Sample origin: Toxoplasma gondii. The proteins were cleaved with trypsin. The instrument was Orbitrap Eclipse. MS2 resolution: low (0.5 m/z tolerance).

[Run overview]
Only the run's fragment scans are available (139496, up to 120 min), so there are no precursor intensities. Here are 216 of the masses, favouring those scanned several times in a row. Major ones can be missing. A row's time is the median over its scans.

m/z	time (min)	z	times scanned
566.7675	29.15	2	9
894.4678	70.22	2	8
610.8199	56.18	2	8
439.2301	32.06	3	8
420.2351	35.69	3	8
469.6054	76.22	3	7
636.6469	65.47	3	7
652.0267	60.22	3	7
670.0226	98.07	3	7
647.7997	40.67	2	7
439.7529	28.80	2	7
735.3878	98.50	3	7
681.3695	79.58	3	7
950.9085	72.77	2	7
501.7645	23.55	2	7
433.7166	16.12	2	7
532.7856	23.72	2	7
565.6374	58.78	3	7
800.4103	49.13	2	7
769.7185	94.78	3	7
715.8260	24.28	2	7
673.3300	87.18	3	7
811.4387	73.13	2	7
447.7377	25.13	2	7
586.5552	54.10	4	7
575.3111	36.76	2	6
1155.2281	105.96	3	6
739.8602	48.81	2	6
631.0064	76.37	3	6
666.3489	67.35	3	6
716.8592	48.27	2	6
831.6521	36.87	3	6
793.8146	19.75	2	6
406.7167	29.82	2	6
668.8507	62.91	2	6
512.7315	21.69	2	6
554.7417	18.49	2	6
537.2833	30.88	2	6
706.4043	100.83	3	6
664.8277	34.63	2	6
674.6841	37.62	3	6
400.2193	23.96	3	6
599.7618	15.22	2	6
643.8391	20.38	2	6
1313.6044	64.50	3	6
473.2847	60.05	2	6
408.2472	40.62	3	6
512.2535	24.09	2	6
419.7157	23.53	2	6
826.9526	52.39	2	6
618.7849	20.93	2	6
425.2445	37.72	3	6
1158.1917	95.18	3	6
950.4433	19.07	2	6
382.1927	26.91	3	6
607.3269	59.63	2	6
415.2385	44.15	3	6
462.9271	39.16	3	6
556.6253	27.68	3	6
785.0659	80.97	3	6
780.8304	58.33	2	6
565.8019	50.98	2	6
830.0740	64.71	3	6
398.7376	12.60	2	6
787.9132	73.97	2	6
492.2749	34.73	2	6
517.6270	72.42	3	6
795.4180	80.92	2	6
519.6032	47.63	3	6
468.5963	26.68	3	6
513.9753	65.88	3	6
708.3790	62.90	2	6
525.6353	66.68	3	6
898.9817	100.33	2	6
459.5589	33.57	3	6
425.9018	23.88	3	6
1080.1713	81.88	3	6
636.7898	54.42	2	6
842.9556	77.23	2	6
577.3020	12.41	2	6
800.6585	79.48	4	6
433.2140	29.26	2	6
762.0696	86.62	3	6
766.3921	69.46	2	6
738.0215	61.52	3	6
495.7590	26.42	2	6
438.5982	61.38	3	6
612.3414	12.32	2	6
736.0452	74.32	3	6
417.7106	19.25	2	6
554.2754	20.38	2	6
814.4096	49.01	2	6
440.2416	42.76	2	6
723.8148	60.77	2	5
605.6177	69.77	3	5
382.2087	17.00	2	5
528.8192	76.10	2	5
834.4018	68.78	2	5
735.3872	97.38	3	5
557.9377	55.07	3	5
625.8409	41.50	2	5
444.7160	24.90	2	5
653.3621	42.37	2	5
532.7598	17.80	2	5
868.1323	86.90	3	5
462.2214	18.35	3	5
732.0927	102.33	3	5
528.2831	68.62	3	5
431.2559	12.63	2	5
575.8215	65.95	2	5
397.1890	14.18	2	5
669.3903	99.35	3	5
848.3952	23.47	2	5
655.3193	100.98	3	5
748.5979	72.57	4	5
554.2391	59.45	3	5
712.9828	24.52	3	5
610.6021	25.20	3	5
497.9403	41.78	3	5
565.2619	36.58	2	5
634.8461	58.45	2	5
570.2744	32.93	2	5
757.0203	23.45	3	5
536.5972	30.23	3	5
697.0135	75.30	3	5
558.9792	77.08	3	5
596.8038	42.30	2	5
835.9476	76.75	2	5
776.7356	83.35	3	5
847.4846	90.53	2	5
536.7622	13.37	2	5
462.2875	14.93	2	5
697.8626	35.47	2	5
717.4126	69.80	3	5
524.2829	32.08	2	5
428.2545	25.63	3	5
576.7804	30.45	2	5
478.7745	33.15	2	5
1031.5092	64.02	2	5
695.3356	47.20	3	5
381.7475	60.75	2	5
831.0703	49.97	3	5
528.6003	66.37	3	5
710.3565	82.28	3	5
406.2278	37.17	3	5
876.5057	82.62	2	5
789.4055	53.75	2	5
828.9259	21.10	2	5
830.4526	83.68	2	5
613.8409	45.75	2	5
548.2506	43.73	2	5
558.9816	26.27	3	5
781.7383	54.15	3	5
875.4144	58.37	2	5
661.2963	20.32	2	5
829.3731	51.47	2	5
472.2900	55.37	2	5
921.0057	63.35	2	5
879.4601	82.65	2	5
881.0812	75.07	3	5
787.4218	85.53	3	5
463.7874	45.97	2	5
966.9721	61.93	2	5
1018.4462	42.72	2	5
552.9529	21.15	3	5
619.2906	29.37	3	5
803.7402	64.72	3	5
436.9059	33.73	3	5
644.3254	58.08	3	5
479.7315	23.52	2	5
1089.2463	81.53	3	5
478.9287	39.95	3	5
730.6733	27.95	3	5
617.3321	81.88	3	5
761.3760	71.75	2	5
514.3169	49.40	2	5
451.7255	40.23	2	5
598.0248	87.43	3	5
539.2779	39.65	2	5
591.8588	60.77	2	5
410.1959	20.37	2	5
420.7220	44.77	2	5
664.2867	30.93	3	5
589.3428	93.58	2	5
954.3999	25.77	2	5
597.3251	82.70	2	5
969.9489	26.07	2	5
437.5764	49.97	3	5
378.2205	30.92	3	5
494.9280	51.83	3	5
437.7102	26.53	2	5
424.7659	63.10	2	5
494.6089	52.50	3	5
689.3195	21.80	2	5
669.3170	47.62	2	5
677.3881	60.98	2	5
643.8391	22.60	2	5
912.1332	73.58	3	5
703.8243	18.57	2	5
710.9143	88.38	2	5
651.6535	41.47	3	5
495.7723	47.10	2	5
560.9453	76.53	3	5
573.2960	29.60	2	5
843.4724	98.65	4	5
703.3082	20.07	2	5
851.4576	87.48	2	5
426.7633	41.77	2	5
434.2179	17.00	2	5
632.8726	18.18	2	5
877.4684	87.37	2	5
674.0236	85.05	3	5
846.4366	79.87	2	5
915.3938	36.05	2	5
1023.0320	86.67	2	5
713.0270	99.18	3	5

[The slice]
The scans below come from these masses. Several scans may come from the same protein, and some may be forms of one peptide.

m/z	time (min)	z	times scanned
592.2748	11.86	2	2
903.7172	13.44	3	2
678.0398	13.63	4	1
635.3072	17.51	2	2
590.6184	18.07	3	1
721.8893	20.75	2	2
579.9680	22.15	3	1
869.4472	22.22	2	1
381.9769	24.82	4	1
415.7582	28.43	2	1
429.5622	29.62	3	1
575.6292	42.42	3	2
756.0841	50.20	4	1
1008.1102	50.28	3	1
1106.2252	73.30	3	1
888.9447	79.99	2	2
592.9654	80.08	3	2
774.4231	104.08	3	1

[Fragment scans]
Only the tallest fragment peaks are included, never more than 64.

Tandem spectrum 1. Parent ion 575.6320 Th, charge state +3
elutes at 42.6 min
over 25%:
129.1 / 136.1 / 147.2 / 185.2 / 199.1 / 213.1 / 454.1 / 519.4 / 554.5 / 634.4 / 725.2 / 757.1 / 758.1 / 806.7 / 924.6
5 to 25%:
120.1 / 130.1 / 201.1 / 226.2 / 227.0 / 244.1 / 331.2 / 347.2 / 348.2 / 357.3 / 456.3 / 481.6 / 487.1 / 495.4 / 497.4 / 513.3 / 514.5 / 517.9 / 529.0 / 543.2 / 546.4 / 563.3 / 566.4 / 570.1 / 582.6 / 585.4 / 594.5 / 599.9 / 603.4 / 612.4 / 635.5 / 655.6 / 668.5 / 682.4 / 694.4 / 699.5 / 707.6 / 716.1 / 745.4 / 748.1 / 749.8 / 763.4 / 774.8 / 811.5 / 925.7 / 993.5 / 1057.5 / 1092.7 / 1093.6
Assigned peaks:
147.2: y1
347.2: y3
563.3: y5
634.4: y6
763.4: y7
1057.5: y9
699.5: y12(2+)
757.1: y13(2+)
806.7: y14(2+)
668.5: b6
129.1: y1-18
185.2: a2
546.4: b9(2+) or y5-17
Proposed sequence: LVDKIVM(+15.99)M(+15.99)EATDTVK, 99%

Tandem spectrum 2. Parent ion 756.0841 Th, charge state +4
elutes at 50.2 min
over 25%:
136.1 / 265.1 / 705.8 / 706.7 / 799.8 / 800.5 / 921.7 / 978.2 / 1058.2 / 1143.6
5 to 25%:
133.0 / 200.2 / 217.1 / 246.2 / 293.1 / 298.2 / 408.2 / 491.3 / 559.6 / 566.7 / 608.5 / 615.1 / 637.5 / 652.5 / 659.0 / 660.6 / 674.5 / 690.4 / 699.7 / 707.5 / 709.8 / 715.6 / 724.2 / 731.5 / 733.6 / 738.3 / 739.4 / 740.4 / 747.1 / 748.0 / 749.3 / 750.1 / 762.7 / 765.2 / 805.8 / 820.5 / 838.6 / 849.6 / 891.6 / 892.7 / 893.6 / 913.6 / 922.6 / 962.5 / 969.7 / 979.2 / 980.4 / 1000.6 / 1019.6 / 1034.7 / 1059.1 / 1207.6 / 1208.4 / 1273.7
Assigned peaks:
246.2: y2
913.6: y8
1000.6: y9
1273.7: y12
637.5: y12(2+)
749.3: y14(2+)
799.8: y15(2+)
849.6: y16(2+)
921.7: y18(2+)
978.2: y19(2+)
652.5: y19(3+)
1058.2: y20(2+)
1207.6: y23(2+)
838.6: y24(3+)
293.1: b2
408.2: b3
265.1: a2
705.8: y20(3+) or y13(2+)
762.7: b14(2+) or y22(3+)
136.1: imm. Y
Proposed sequence: YEDTVEGLC(+57.02)LGSVTSHSGESAHENSEAR, 99%

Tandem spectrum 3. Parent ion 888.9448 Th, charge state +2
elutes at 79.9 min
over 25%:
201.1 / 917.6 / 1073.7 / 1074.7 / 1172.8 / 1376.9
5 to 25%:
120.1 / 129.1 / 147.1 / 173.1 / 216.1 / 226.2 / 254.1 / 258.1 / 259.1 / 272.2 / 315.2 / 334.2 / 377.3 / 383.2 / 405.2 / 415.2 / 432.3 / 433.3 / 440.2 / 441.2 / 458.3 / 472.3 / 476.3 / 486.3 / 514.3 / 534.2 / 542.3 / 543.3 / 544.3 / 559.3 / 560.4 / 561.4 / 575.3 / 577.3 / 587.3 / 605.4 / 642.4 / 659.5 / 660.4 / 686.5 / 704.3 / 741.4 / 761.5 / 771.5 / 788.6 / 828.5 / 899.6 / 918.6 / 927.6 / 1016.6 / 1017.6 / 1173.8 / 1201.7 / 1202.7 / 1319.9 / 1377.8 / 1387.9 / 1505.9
Assigned peaks:
147.1: y1
432.3: y3
560.4: y4
659.5: y5
788.6: y6
917.6: y7
1016.6: y8
1073.7: y9
1172.8: y10
1319.9: y11
1376.9: y12
1505.9: y13
201.1: b2
272.2: b3
458.3: b5
605.4: b6
704.3: b7
761.5: b8
129.1: y1-18
542.3: y4-18
543.3: y4-17
642.4: y5-17
771.5: y6-17
899.6: y7-18
254.1: b3-18
383.2: b4-18
440.2: b5-18
587.3: b6-18
686.5: b7-18
173.1: a2
577.3: a6
120.1: imm. F
433.3: y3 13C
561.4: y4 13C
918.6: y7 13C
1017.6: y8 13C
1074.7: y9 13C
1173.8: y10 13C
1377.8: y12 13C
Proposed sequence: EAAEGFVGVEEVQWVK, 99%

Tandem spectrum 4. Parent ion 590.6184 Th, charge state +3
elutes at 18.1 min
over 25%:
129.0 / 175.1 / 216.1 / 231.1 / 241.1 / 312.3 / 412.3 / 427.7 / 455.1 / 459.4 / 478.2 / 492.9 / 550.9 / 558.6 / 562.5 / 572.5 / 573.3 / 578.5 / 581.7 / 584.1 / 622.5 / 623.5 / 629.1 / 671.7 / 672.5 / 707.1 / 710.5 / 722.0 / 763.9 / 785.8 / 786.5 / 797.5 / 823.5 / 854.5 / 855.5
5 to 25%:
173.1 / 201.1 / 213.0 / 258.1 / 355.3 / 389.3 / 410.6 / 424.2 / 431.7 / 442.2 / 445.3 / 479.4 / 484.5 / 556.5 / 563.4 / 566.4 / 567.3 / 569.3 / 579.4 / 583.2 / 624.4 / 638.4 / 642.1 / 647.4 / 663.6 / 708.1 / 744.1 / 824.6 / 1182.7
Assigned peaks:
175.1: y1
389.3: y3
623.5: y5
312.3: y5(2+)
710.5: y6
797.5: y7
854.5: y8
484.5: y9(2+)
1182.7: y12
241.1: b2-18
355.3: b4-18
442.2: b5-18
231.1: a2
624.4: y5 13C
855.5: y8 13C
Proposed sequence: EEGGSQGGTLGSSPHTIR, 99%

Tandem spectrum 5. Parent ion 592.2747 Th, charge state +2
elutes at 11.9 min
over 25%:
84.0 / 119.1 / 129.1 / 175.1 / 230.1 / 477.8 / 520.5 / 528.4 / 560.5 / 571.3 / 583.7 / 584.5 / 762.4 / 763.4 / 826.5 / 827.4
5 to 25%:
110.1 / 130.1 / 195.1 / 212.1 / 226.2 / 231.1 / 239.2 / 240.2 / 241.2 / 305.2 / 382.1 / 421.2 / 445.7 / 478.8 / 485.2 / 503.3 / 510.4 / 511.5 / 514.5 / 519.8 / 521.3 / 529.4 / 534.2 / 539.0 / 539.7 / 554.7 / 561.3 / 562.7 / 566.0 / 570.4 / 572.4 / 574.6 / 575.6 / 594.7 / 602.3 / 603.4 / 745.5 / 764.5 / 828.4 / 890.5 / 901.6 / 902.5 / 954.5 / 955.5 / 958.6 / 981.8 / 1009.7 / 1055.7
Assigned peaks:
175.1: y1
485.2: y3
826.5: y6
954.5: y7
477.8: y7(2+)
230.1: b2
584.5: b5
1009.7: b8
305.2: y2-17
212.1: b2-18
583.7: precursor-18(2+)
827.4: y6 13C
955.5: y7 13C
Proposed sequence: TQKPEDYM(+15.99)R, 99%

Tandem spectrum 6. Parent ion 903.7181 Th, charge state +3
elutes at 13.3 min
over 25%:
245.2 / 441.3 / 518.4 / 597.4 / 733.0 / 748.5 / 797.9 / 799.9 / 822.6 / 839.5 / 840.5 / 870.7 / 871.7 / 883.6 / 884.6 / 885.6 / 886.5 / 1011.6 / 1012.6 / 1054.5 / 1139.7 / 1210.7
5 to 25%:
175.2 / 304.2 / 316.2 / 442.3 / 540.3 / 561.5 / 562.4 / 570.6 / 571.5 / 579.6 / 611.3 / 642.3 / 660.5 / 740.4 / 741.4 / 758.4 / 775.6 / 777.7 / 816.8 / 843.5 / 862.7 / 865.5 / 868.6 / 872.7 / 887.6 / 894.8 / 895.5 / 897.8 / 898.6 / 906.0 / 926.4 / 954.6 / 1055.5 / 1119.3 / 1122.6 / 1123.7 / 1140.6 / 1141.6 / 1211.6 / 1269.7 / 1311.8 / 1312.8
Assigned peaks:
175.2: y1
304.2: y2
441.3: y3
540.3: y4
597.4: y5
839.5: y7
954.6: y8
1011.6: y9
1139.7: y10
570.6: y10(2+)
1210.7: y11
1311.8: y12
822.6: y23(3+)
865.5: y24(3+)
245.2: b2
316.2: b3
611.3: b6
740.4: b7
926.4: b9
1054.5: b10
571.5: b11(2+)
1269.7: b12
1122.6: y10-17
897.8: precursor-18(3+)
442.3: y3 13C
840.5: y7 13C
1012.6: y9 13C
1055.5: b10 13C
1140.6: y10 13C
1211.6: y11 13C
1312.8: y12 13C
Proposed sequence: DEAASHEDAQSQETAQGDNQGVHER, 99%

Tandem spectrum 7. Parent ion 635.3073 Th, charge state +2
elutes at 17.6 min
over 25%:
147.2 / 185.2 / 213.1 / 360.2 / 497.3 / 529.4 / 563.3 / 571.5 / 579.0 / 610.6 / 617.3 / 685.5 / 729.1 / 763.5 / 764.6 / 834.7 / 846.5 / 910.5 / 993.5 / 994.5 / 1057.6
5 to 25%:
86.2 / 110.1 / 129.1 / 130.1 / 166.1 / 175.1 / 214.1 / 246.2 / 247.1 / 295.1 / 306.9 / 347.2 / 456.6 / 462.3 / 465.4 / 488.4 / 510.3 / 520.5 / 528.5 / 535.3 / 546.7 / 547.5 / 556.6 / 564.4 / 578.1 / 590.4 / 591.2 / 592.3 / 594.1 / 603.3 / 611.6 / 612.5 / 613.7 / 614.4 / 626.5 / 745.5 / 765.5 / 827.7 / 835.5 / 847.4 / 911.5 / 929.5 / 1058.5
Against scan 1, this peptide measures about 455.27 Da lighter. Shared peaks include that scan's y1, y3, y5, y7 and y9. Shifted by that mass, divided by the ion's charge: scan 1's b6 to 213.1 (b2 here), y13(2+) to 529.4 (y9(2+) here), y14(2+) to 579.0 (y10(2+) here).
Assigned peaks:
147.2: y1
246.2: y2
347.2: y3
462.3: y4
563.3: y5
763.5: y7
910.5: y8
1057.6: y9
529.4: y9(2+)
579.0: y10(2+)
213.1: b2
360.2: b3
129.1: y1-18
745.5: y7-18
185.2: a2
626.5: precursor-18(2+)
911.5: y8 13C
1058.5: y9 13C
Proposed sequence: IVM(+15.99)M(+15.99)EATDTVK, 99%

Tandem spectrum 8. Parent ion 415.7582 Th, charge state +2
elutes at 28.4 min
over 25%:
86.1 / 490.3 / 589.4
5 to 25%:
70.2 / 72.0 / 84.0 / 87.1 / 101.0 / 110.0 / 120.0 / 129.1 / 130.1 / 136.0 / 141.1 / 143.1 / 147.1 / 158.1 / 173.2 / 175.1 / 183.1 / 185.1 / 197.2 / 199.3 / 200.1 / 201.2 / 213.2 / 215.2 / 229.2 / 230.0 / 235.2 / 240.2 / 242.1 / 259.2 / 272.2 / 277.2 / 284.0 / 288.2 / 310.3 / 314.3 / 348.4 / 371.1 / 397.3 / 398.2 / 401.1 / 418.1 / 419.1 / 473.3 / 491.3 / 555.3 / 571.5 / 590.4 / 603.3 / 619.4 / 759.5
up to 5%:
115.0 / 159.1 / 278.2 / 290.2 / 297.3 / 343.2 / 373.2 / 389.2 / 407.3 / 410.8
Assigned peaks:
175.1: y1
288.2: y2
389.2: y3
490.3: y4
589.4: y5
759.5: y7
129.1: b2
242.1: b3
158.1: y1-17
473.3: y4-17
571.5: y5-18
101.0: a2
72.0: imm. V
86.1: imm. L/I
491.3: y4 13C
590.4: y5 13C
Proposed sequence: AGIVTTLR, 98%

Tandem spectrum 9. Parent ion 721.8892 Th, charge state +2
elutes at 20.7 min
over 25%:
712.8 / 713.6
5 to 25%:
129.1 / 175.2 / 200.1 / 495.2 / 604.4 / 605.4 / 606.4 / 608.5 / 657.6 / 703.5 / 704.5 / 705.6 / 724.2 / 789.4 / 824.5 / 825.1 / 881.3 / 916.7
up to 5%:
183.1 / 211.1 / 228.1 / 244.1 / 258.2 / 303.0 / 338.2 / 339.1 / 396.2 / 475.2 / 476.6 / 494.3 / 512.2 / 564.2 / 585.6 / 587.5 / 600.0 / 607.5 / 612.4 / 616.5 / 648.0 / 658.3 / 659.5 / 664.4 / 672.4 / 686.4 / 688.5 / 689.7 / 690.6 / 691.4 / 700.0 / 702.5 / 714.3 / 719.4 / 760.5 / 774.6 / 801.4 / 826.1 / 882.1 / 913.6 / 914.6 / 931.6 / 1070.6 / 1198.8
Assigned peaks:
175.2: y1
475.2: y4
604.4: y5
719.4: y6
931.6: y8
228.1: b2
512.2: b5
801.4: y7-17
913.6: y8-18
1070.6: y10-17
211.1: b2-17
338.2: b3-18
396.2: b4-17
494.3: b5-18
495.2: b5-17
200.1: a2
608.5: y11(2+) or b6-17
712.8: precursor-18(2+)
605.4: y5 13C
Proposed sequence: QVQGVIVDESGRR, 99%

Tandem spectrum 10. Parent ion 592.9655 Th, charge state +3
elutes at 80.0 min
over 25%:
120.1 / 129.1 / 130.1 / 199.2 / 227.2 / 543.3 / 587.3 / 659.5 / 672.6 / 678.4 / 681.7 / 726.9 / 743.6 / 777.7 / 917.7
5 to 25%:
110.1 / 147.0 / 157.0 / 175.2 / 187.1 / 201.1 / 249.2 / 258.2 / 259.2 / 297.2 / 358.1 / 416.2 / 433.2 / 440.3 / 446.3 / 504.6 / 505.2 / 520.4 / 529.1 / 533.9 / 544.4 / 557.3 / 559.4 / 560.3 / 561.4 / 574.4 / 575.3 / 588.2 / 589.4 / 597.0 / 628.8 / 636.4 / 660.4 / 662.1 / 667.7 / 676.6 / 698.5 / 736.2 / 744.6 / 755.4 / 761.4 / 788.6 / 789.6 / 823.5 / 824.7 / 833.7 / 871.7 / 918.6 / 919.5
Same neutral mass as scan 3, at another charge and at about the same time. Shared peaks include scan 3's b2, b8, y1, y5, y6 and y7.
Assigned peaks:
147.0: y1
659.5: y5
788.6: y6
917.7: y7
201.1: b2
761.4: b8
129.1: y1-18
440.3: b5-18
120.1: imm. F
789.6: y6 13C
918.6: y7 13C
Proposed sequence: EAAEGFVGVEEVQWVK, 99%

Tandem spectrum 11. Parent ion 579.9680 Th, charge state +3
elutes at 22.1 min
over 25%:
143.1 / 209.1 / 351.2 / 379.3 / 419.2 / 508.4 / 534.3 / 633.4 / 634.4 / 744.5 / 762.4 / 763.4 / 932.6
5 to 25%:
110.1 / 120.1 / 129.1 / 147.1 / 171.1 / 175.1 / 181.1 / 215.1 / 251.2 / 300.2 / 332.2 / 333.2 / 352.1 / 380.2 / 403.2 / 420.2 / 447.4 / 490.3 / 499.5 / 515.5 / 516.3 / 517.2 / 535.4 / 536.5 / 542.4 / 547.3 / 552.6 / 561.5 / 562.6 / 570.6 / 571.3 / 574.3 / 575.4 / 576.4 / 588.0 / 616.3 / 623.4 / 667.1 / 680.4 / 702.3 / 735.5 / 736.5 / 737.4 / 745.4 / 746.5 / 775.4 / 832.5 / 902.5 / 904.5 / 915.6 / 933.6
Assigned peaks:
175.1: y1
447.4: y4
575.4: y5
775.4: y7
904.5: y8
552.6: y10(2+)
588.0: y11(2+)
623.4: y12(2+)
744.5: y14(2+)
251.2: b2
574.3: precursor-18(3+)
110.1: imm. H
Proposed sequence: LHELAAAQEAEKNASR, 99%

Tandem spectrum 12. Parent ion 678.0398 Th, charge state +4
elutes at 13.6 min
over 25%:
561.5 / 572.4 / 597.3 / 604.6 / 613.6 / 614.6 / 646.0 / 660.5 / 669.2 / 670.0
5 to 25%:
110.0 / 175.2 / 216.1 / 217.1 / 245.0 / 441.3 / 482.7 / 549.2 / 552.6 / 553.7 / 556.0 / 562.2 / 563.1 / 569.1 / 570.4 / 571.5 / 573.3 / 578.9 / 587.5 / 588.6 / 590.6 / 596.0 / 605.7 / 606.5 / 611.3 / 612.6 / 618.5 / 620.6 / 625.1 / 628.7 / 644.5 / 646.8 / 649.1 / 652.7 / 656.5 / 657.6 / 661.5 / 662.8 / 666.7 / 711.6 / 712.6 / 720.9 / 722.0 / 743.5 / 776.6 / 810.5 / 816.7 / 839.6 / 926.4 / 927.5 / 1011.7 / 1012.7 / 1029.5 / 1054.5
The same neutral mass as scan 6, in a different charge state and at about the same time. The peaks in common include that scan's b6, b9, b10, y1, y3, y5, y7 and y9.
Assigned peaks:
175.2: y1
441.3: y3
597.3: y5
839.6: y7
1011.7: y9
656.5: y12(2+)
720.9: y13(2+)
245.0: b2
611.3: b6
926.4: b9
1054.5: b10
217.1: a2
927.5: b9 13C
1012.7: y9 13C
Proposed sequence: DEAASHEDAQSQETAQGDNQGVHER, 99%

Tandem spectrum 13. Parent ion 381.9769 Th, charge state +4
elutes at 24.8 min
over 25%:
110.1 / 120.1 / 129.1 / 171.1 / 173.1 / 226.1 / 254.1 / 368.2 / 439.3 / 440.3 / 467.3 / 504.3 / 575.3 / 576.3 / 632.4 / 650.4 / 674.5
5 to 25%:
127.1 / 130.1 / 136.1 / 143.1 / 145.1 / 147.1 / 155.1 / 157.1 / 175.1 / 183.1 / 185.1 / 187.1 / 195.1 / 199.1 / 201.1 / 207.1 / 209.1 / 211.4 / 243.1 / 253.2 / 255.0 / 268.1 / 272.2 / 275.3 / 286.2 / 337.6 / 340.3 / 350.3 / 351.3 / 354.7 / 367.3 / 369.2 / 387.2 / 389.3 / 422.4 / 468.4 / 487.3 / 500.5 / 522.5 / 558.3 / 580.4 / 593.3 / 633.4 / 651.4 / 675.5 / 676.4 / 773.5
Assigned peaks:
147.1: y1
275.3: y2
389.3: y3
195.1: y3(2+)
575.3: y5
674.5: y6
773.5: y7
387.2: y7(2+)
254.1: b2
368.2: b3
467.3: b4
580.4: b5
504.3: b10(2+)
500.5: y4-18
558.3: y5-17
226.1: a2
340.3: a3
439.3: a4
129.1: a1 or y1-18
369.2: b3 13C
468.4: b4 13C
576.3: y5 13C
675.5: y6 13C
Proposed sequence: RPNVLATVVGENKK, 99%

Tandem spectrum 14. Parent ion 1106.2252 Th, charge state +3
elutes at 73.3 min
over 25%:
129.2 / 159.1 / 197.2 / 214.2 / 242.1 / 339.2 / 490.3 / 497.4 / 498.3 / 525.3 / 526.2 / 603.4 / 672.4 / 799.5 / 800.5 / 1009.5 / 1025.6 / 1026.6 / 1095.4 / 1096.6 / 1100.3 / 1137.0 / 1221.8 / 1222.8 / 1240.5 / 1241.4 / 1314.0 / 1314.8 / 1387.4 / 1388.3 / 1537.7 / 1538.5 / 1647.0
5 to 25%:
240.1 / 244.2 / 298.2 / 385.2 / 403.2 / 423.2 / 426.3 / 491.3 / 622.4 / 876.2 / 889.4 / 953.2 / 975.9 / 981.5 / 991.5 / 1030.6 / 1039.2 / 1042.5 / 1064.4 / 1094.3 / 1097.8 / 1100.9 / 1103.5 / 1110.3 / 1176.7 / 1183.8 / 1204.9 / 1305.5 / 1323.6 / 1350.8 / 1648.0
Assigned peaks:
403.2: y3
490.3: y4
603.4: y5
799.5: y7
1025.6: y9
1221.8: y11
1647.0: y15
1103.5: y20(2+)
1240.5: y22(2+)
1314.0: y23(2+)
876.2: y23(3+)
1387.4: y24(2+)
1537.7: y27(2+)
242.1: b2
1110.3: b9
129.2: y1-18
385.2: y3-18
1094.3: y20-18(2+)
339.2: b4-17
525.3: b5-17
214.2: a2
159.1: imm. W
526.2: b5-17 13C
800.5: y7 13C
1026.6: y9 13C
1222.8: y11 13C
1648.0: y15 13C
Proposed sequence: QLGGWFFNC(+57.02)TAEEKPAEKPVPEPVISQQK with an M+2 precursor, 80%

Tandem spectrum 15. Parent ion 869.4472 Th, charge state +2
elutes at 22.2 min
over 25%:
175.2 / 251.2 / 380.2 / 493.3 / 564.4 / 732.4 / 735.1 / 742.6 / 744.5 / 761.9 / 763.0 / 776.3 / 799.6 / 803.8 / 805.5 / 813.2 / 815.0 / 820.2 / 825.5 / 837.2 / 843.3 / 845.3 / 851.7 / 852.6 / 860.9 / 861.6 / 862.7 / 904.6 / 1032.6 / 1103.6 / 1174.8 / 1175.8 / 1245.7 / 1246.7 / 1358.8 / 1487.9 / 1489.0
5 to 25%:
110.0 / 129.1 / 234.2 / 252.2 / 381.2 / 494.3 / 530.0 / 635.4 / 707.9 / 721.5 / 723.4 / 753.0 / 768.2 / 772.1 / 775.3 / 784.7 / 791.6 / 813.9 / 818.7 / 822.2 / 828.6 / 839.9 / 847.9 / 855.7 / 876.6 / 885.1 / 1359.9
The same neutral mass as scan 11, at another charge and at about the same time. Recurring here: scan 11's b2, y1, y8 and y14(2+).
Assigned peaks:
175.2: y1
904.6: y8
1032.6: y9
1103.6: y10
1174.8: y11
1245.7: y12
1358.8: y13
1487.9: y14
744.5: y14(2+)
813.2: y15(2+)
251.2: b2
380.2: b3
493.3: b4
564.4: b5
635.4: b6
234.2: b2-17
381.2: b3 13C
1175.8: y11 13C
1246.7: y12 13C
1359.9: y13 13C
1489.0: y14 13C
Proposed sequence: LHELAAAQEAEKNASR, 99%

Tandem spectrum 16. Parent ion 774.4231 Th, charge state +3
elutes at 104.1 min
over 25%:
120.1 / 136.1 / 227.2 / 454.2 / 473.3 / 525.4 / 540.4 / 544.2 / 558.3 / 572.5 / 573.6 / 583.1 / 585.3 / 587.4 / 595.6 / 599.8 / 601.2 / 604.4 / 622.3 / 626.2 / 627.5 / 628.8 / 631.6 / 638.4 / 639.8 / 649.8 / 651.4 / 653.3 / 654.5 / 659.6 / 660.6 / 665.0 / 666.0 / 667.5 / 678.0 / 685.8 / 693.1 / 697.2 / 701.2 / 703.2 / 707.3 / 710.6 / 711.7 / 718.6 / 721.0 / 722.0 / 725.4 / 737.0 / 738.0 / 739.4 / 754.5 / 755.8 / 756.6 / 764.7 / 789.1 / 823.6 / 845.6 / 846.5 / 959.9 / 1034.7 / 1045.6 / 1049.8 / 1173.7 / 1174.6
Assigned peaks:
558.3: y5
659.6: y6
845.6: y8
1045.6: y10
1173.7: y11
587.4: y11(2+)
823.6: b7
1049.8: b9
525.4: b9(2+)
739.4: b13(2+)
540.4: y5-18
707.3: b6-17
136.1: imm. Y
846.5: y8 13C
1174.6: y11 13C
Proposed sequence: LAYYVNVLLVQSLADTTANPR, 90%

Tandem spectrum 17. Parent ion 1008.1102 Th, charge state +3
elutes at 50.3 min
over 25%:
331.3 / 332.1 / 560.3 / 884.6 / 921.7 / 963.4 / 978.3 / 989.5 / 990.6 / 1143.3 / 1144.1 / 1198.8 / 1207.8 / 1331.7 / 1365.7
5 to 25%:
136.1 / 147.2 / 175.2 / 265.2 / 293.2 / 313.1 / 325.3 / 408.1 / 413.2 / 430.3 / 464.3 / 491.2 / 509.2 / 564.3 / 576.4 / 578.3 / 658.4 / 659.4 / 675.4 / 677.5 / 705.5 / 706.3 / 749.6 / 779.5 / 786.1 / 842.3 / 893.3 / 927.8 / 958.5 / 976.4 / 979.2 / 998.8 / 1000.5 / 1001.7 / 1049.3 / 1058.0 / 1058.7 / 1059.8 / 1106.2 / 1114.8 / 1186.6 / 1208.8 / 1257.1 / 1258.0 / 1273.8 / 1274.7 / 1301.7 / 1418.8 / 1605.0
Assigned peaks:
175.2: y1
576.4: y5
705.5: y6
842.3: y7
1000.5: y9
1186.6: y11
1273.8: y12
749.6: y14(2+)
893.3: y17(2+)
921.7: y18(2+)
978.3: y19(2+)
1058.0: y20(2+)
1114.8: y21(2+)
1143.3: y22(2+)
1207.8: y23(2+)
1257.1: y24(2+)
293.2: b2
408.1: b3
509.2: b4
1198.8: y23-18(2+)
491.2: b4-18
265.2: a2
136.1: imm. Y
1274.7: y12 13C
Proposed sequence: YEDTVEGLC(+57.02)LGSVTSHSGESAHENSEAR with an M+1 precursor, 99%

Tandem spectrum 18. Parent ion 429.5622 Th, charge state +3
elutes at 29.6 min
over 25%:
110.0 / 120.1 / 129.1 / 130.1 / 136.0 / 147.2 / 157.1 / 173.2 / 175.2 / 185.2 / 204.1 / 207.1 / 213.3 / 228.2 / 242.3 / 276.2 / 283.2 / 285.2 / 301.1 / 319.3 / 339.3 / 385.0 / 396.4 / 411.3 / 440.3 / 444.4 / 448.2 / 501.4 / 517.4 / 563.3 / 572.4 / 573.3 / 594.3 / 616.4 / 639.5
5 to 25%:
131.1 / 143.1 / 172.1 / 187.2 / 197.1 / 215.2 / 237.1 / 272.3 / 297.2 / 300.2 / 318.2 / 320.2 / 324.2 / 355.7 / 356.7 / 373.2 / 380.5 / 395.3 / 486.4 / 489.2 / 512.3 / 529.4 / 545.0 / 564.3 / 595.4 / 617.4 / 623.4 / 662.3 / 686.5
Against scan 9, this peptide measures about 156.10 Da lighter. Shared peaks include that scan's b2, b5 and y1. Shifted by that mass: that scan's y4 to 319.3 (y3 here), y5 to 448.2 (y4 here), y6 to 563.3 (y5 here).
Assigned peaks:
175.2: y1
319.3: y3
448.2: y4
563.3: y5
662.3: y6
228.2: b2
512.3: b5
157.1: y1-18
215.2: y2-17
395.3: b4-18
564.3: y5 13C
Proposed sequence: QVQGVIVDESGR, 99%

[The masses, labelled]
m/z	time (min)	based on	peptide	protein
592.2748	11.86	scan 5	TQKPEDYM(+15.99)R	Serine aminopeptidase S33 domain-containing protein (S8F5C0)
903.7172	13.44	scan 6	DEAASHEDAQSQETAQGDNQGVHER	Serine aminopeptidase S33 domain-containing protein (S8F5C0)
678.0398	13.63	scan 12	DEAASHEDAQSQETAQGDNQGVHER	Serine aminopeptidase S33 domain-containing protein (S8F5C0)
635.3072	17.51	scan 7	IVM(+15.99)M(+15.99)EATDTVK	Serine aminopeptidase S33 domain-containing protein (S8F5C0)
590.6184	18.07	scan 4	EEGGSQGGTLGSSPHTIR	DNA replication licensing factor MCM2 (S8ESW0)
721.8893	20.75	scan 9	QVQGVIVDESGRR	Serine aminopeptidase S33 domain-containing protein (S8F5C0)
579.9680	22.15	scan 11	LHELAAAQEAEKNASR	Serine aminopeptidase S33 domain-containing protein (S8F5C0)
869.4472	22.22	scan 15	LHELAAAQEAEKNASR	Serine aminopeptidase S33 domain-containing protein (S8F5C0)
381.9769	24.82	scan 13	RPNVLATVVGENKK	Serine aminopeptidase S33 domain-containing protein (S8F5C0)
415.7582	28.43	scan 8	AGIVTTLR	DNA replication licensing factor MCM2 (S8ESW0)
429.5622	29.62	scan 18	QVQGVIVDESGR	Serine aminopeptidase S33 domain-containing protein (S8F5C0)
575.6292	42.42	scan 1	LVDKIVM(+15.99)M(+15.99)EATDTVK	Serine aminopeptidase S33 domain-containing protein (S8F5C0)
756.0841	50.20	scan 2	YEDTVEGLC(+57.02)LGSVTSHSGESAHENSEAR	Serine aminopeptidase S33 domain-containing protein (S8F5C0)
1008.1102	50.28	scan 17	YEDTVEGLC(+57.02)LGSVTSHSGESAHENSEAR with an M+1 precursor	Serine aminopeptidase S33 domain-containing protein (S8F5C0)
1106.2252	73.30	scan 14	QLGGWFFNC(+57.02)TAEEKPAEKPVPEPVISQQK with an M+2 precursor (uncertain)	Serine aminopeptidase S33 domain-containing protein (S8F5C0), if the peptide is right
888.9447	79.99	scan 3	EAAEGFVGVEEVQWVK	Serine aminopeptidase S33 domain-containing protein (S8F5C0)
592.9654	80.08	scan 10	EAAEGFVGVEEVQWVK	Serine aminopeptidase S33 domain-containing protein (S8F5C0)
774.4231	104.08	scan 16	LAYYVNVLLVQSLADTTANPR	Serine aminopeptidase S33 domain-containing protein (S8F5C0)

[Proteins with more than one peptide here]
- Scans 1, 2, 3, 5, 6, 7, 9, 10, 11, 12, 13, 15, 16, 17 and 18: 11 peptides of Serine aminopeptidase S33 domain-containing protein (TGME49_286580, S8F5C0). These scans cover residues 430-443, 471-486, 499-519, 628-680, 733-748, 780-794, 849-861 and 872-880 of its 955 residues. Scan 14 may belong here too.
- Scans 4 and 8: 2 peptides of DNA replication licensing factor MCM2 (TGME49_214970, S8ESW0). These scans cover residues 610-627 and 727-734 of its 1049 residues.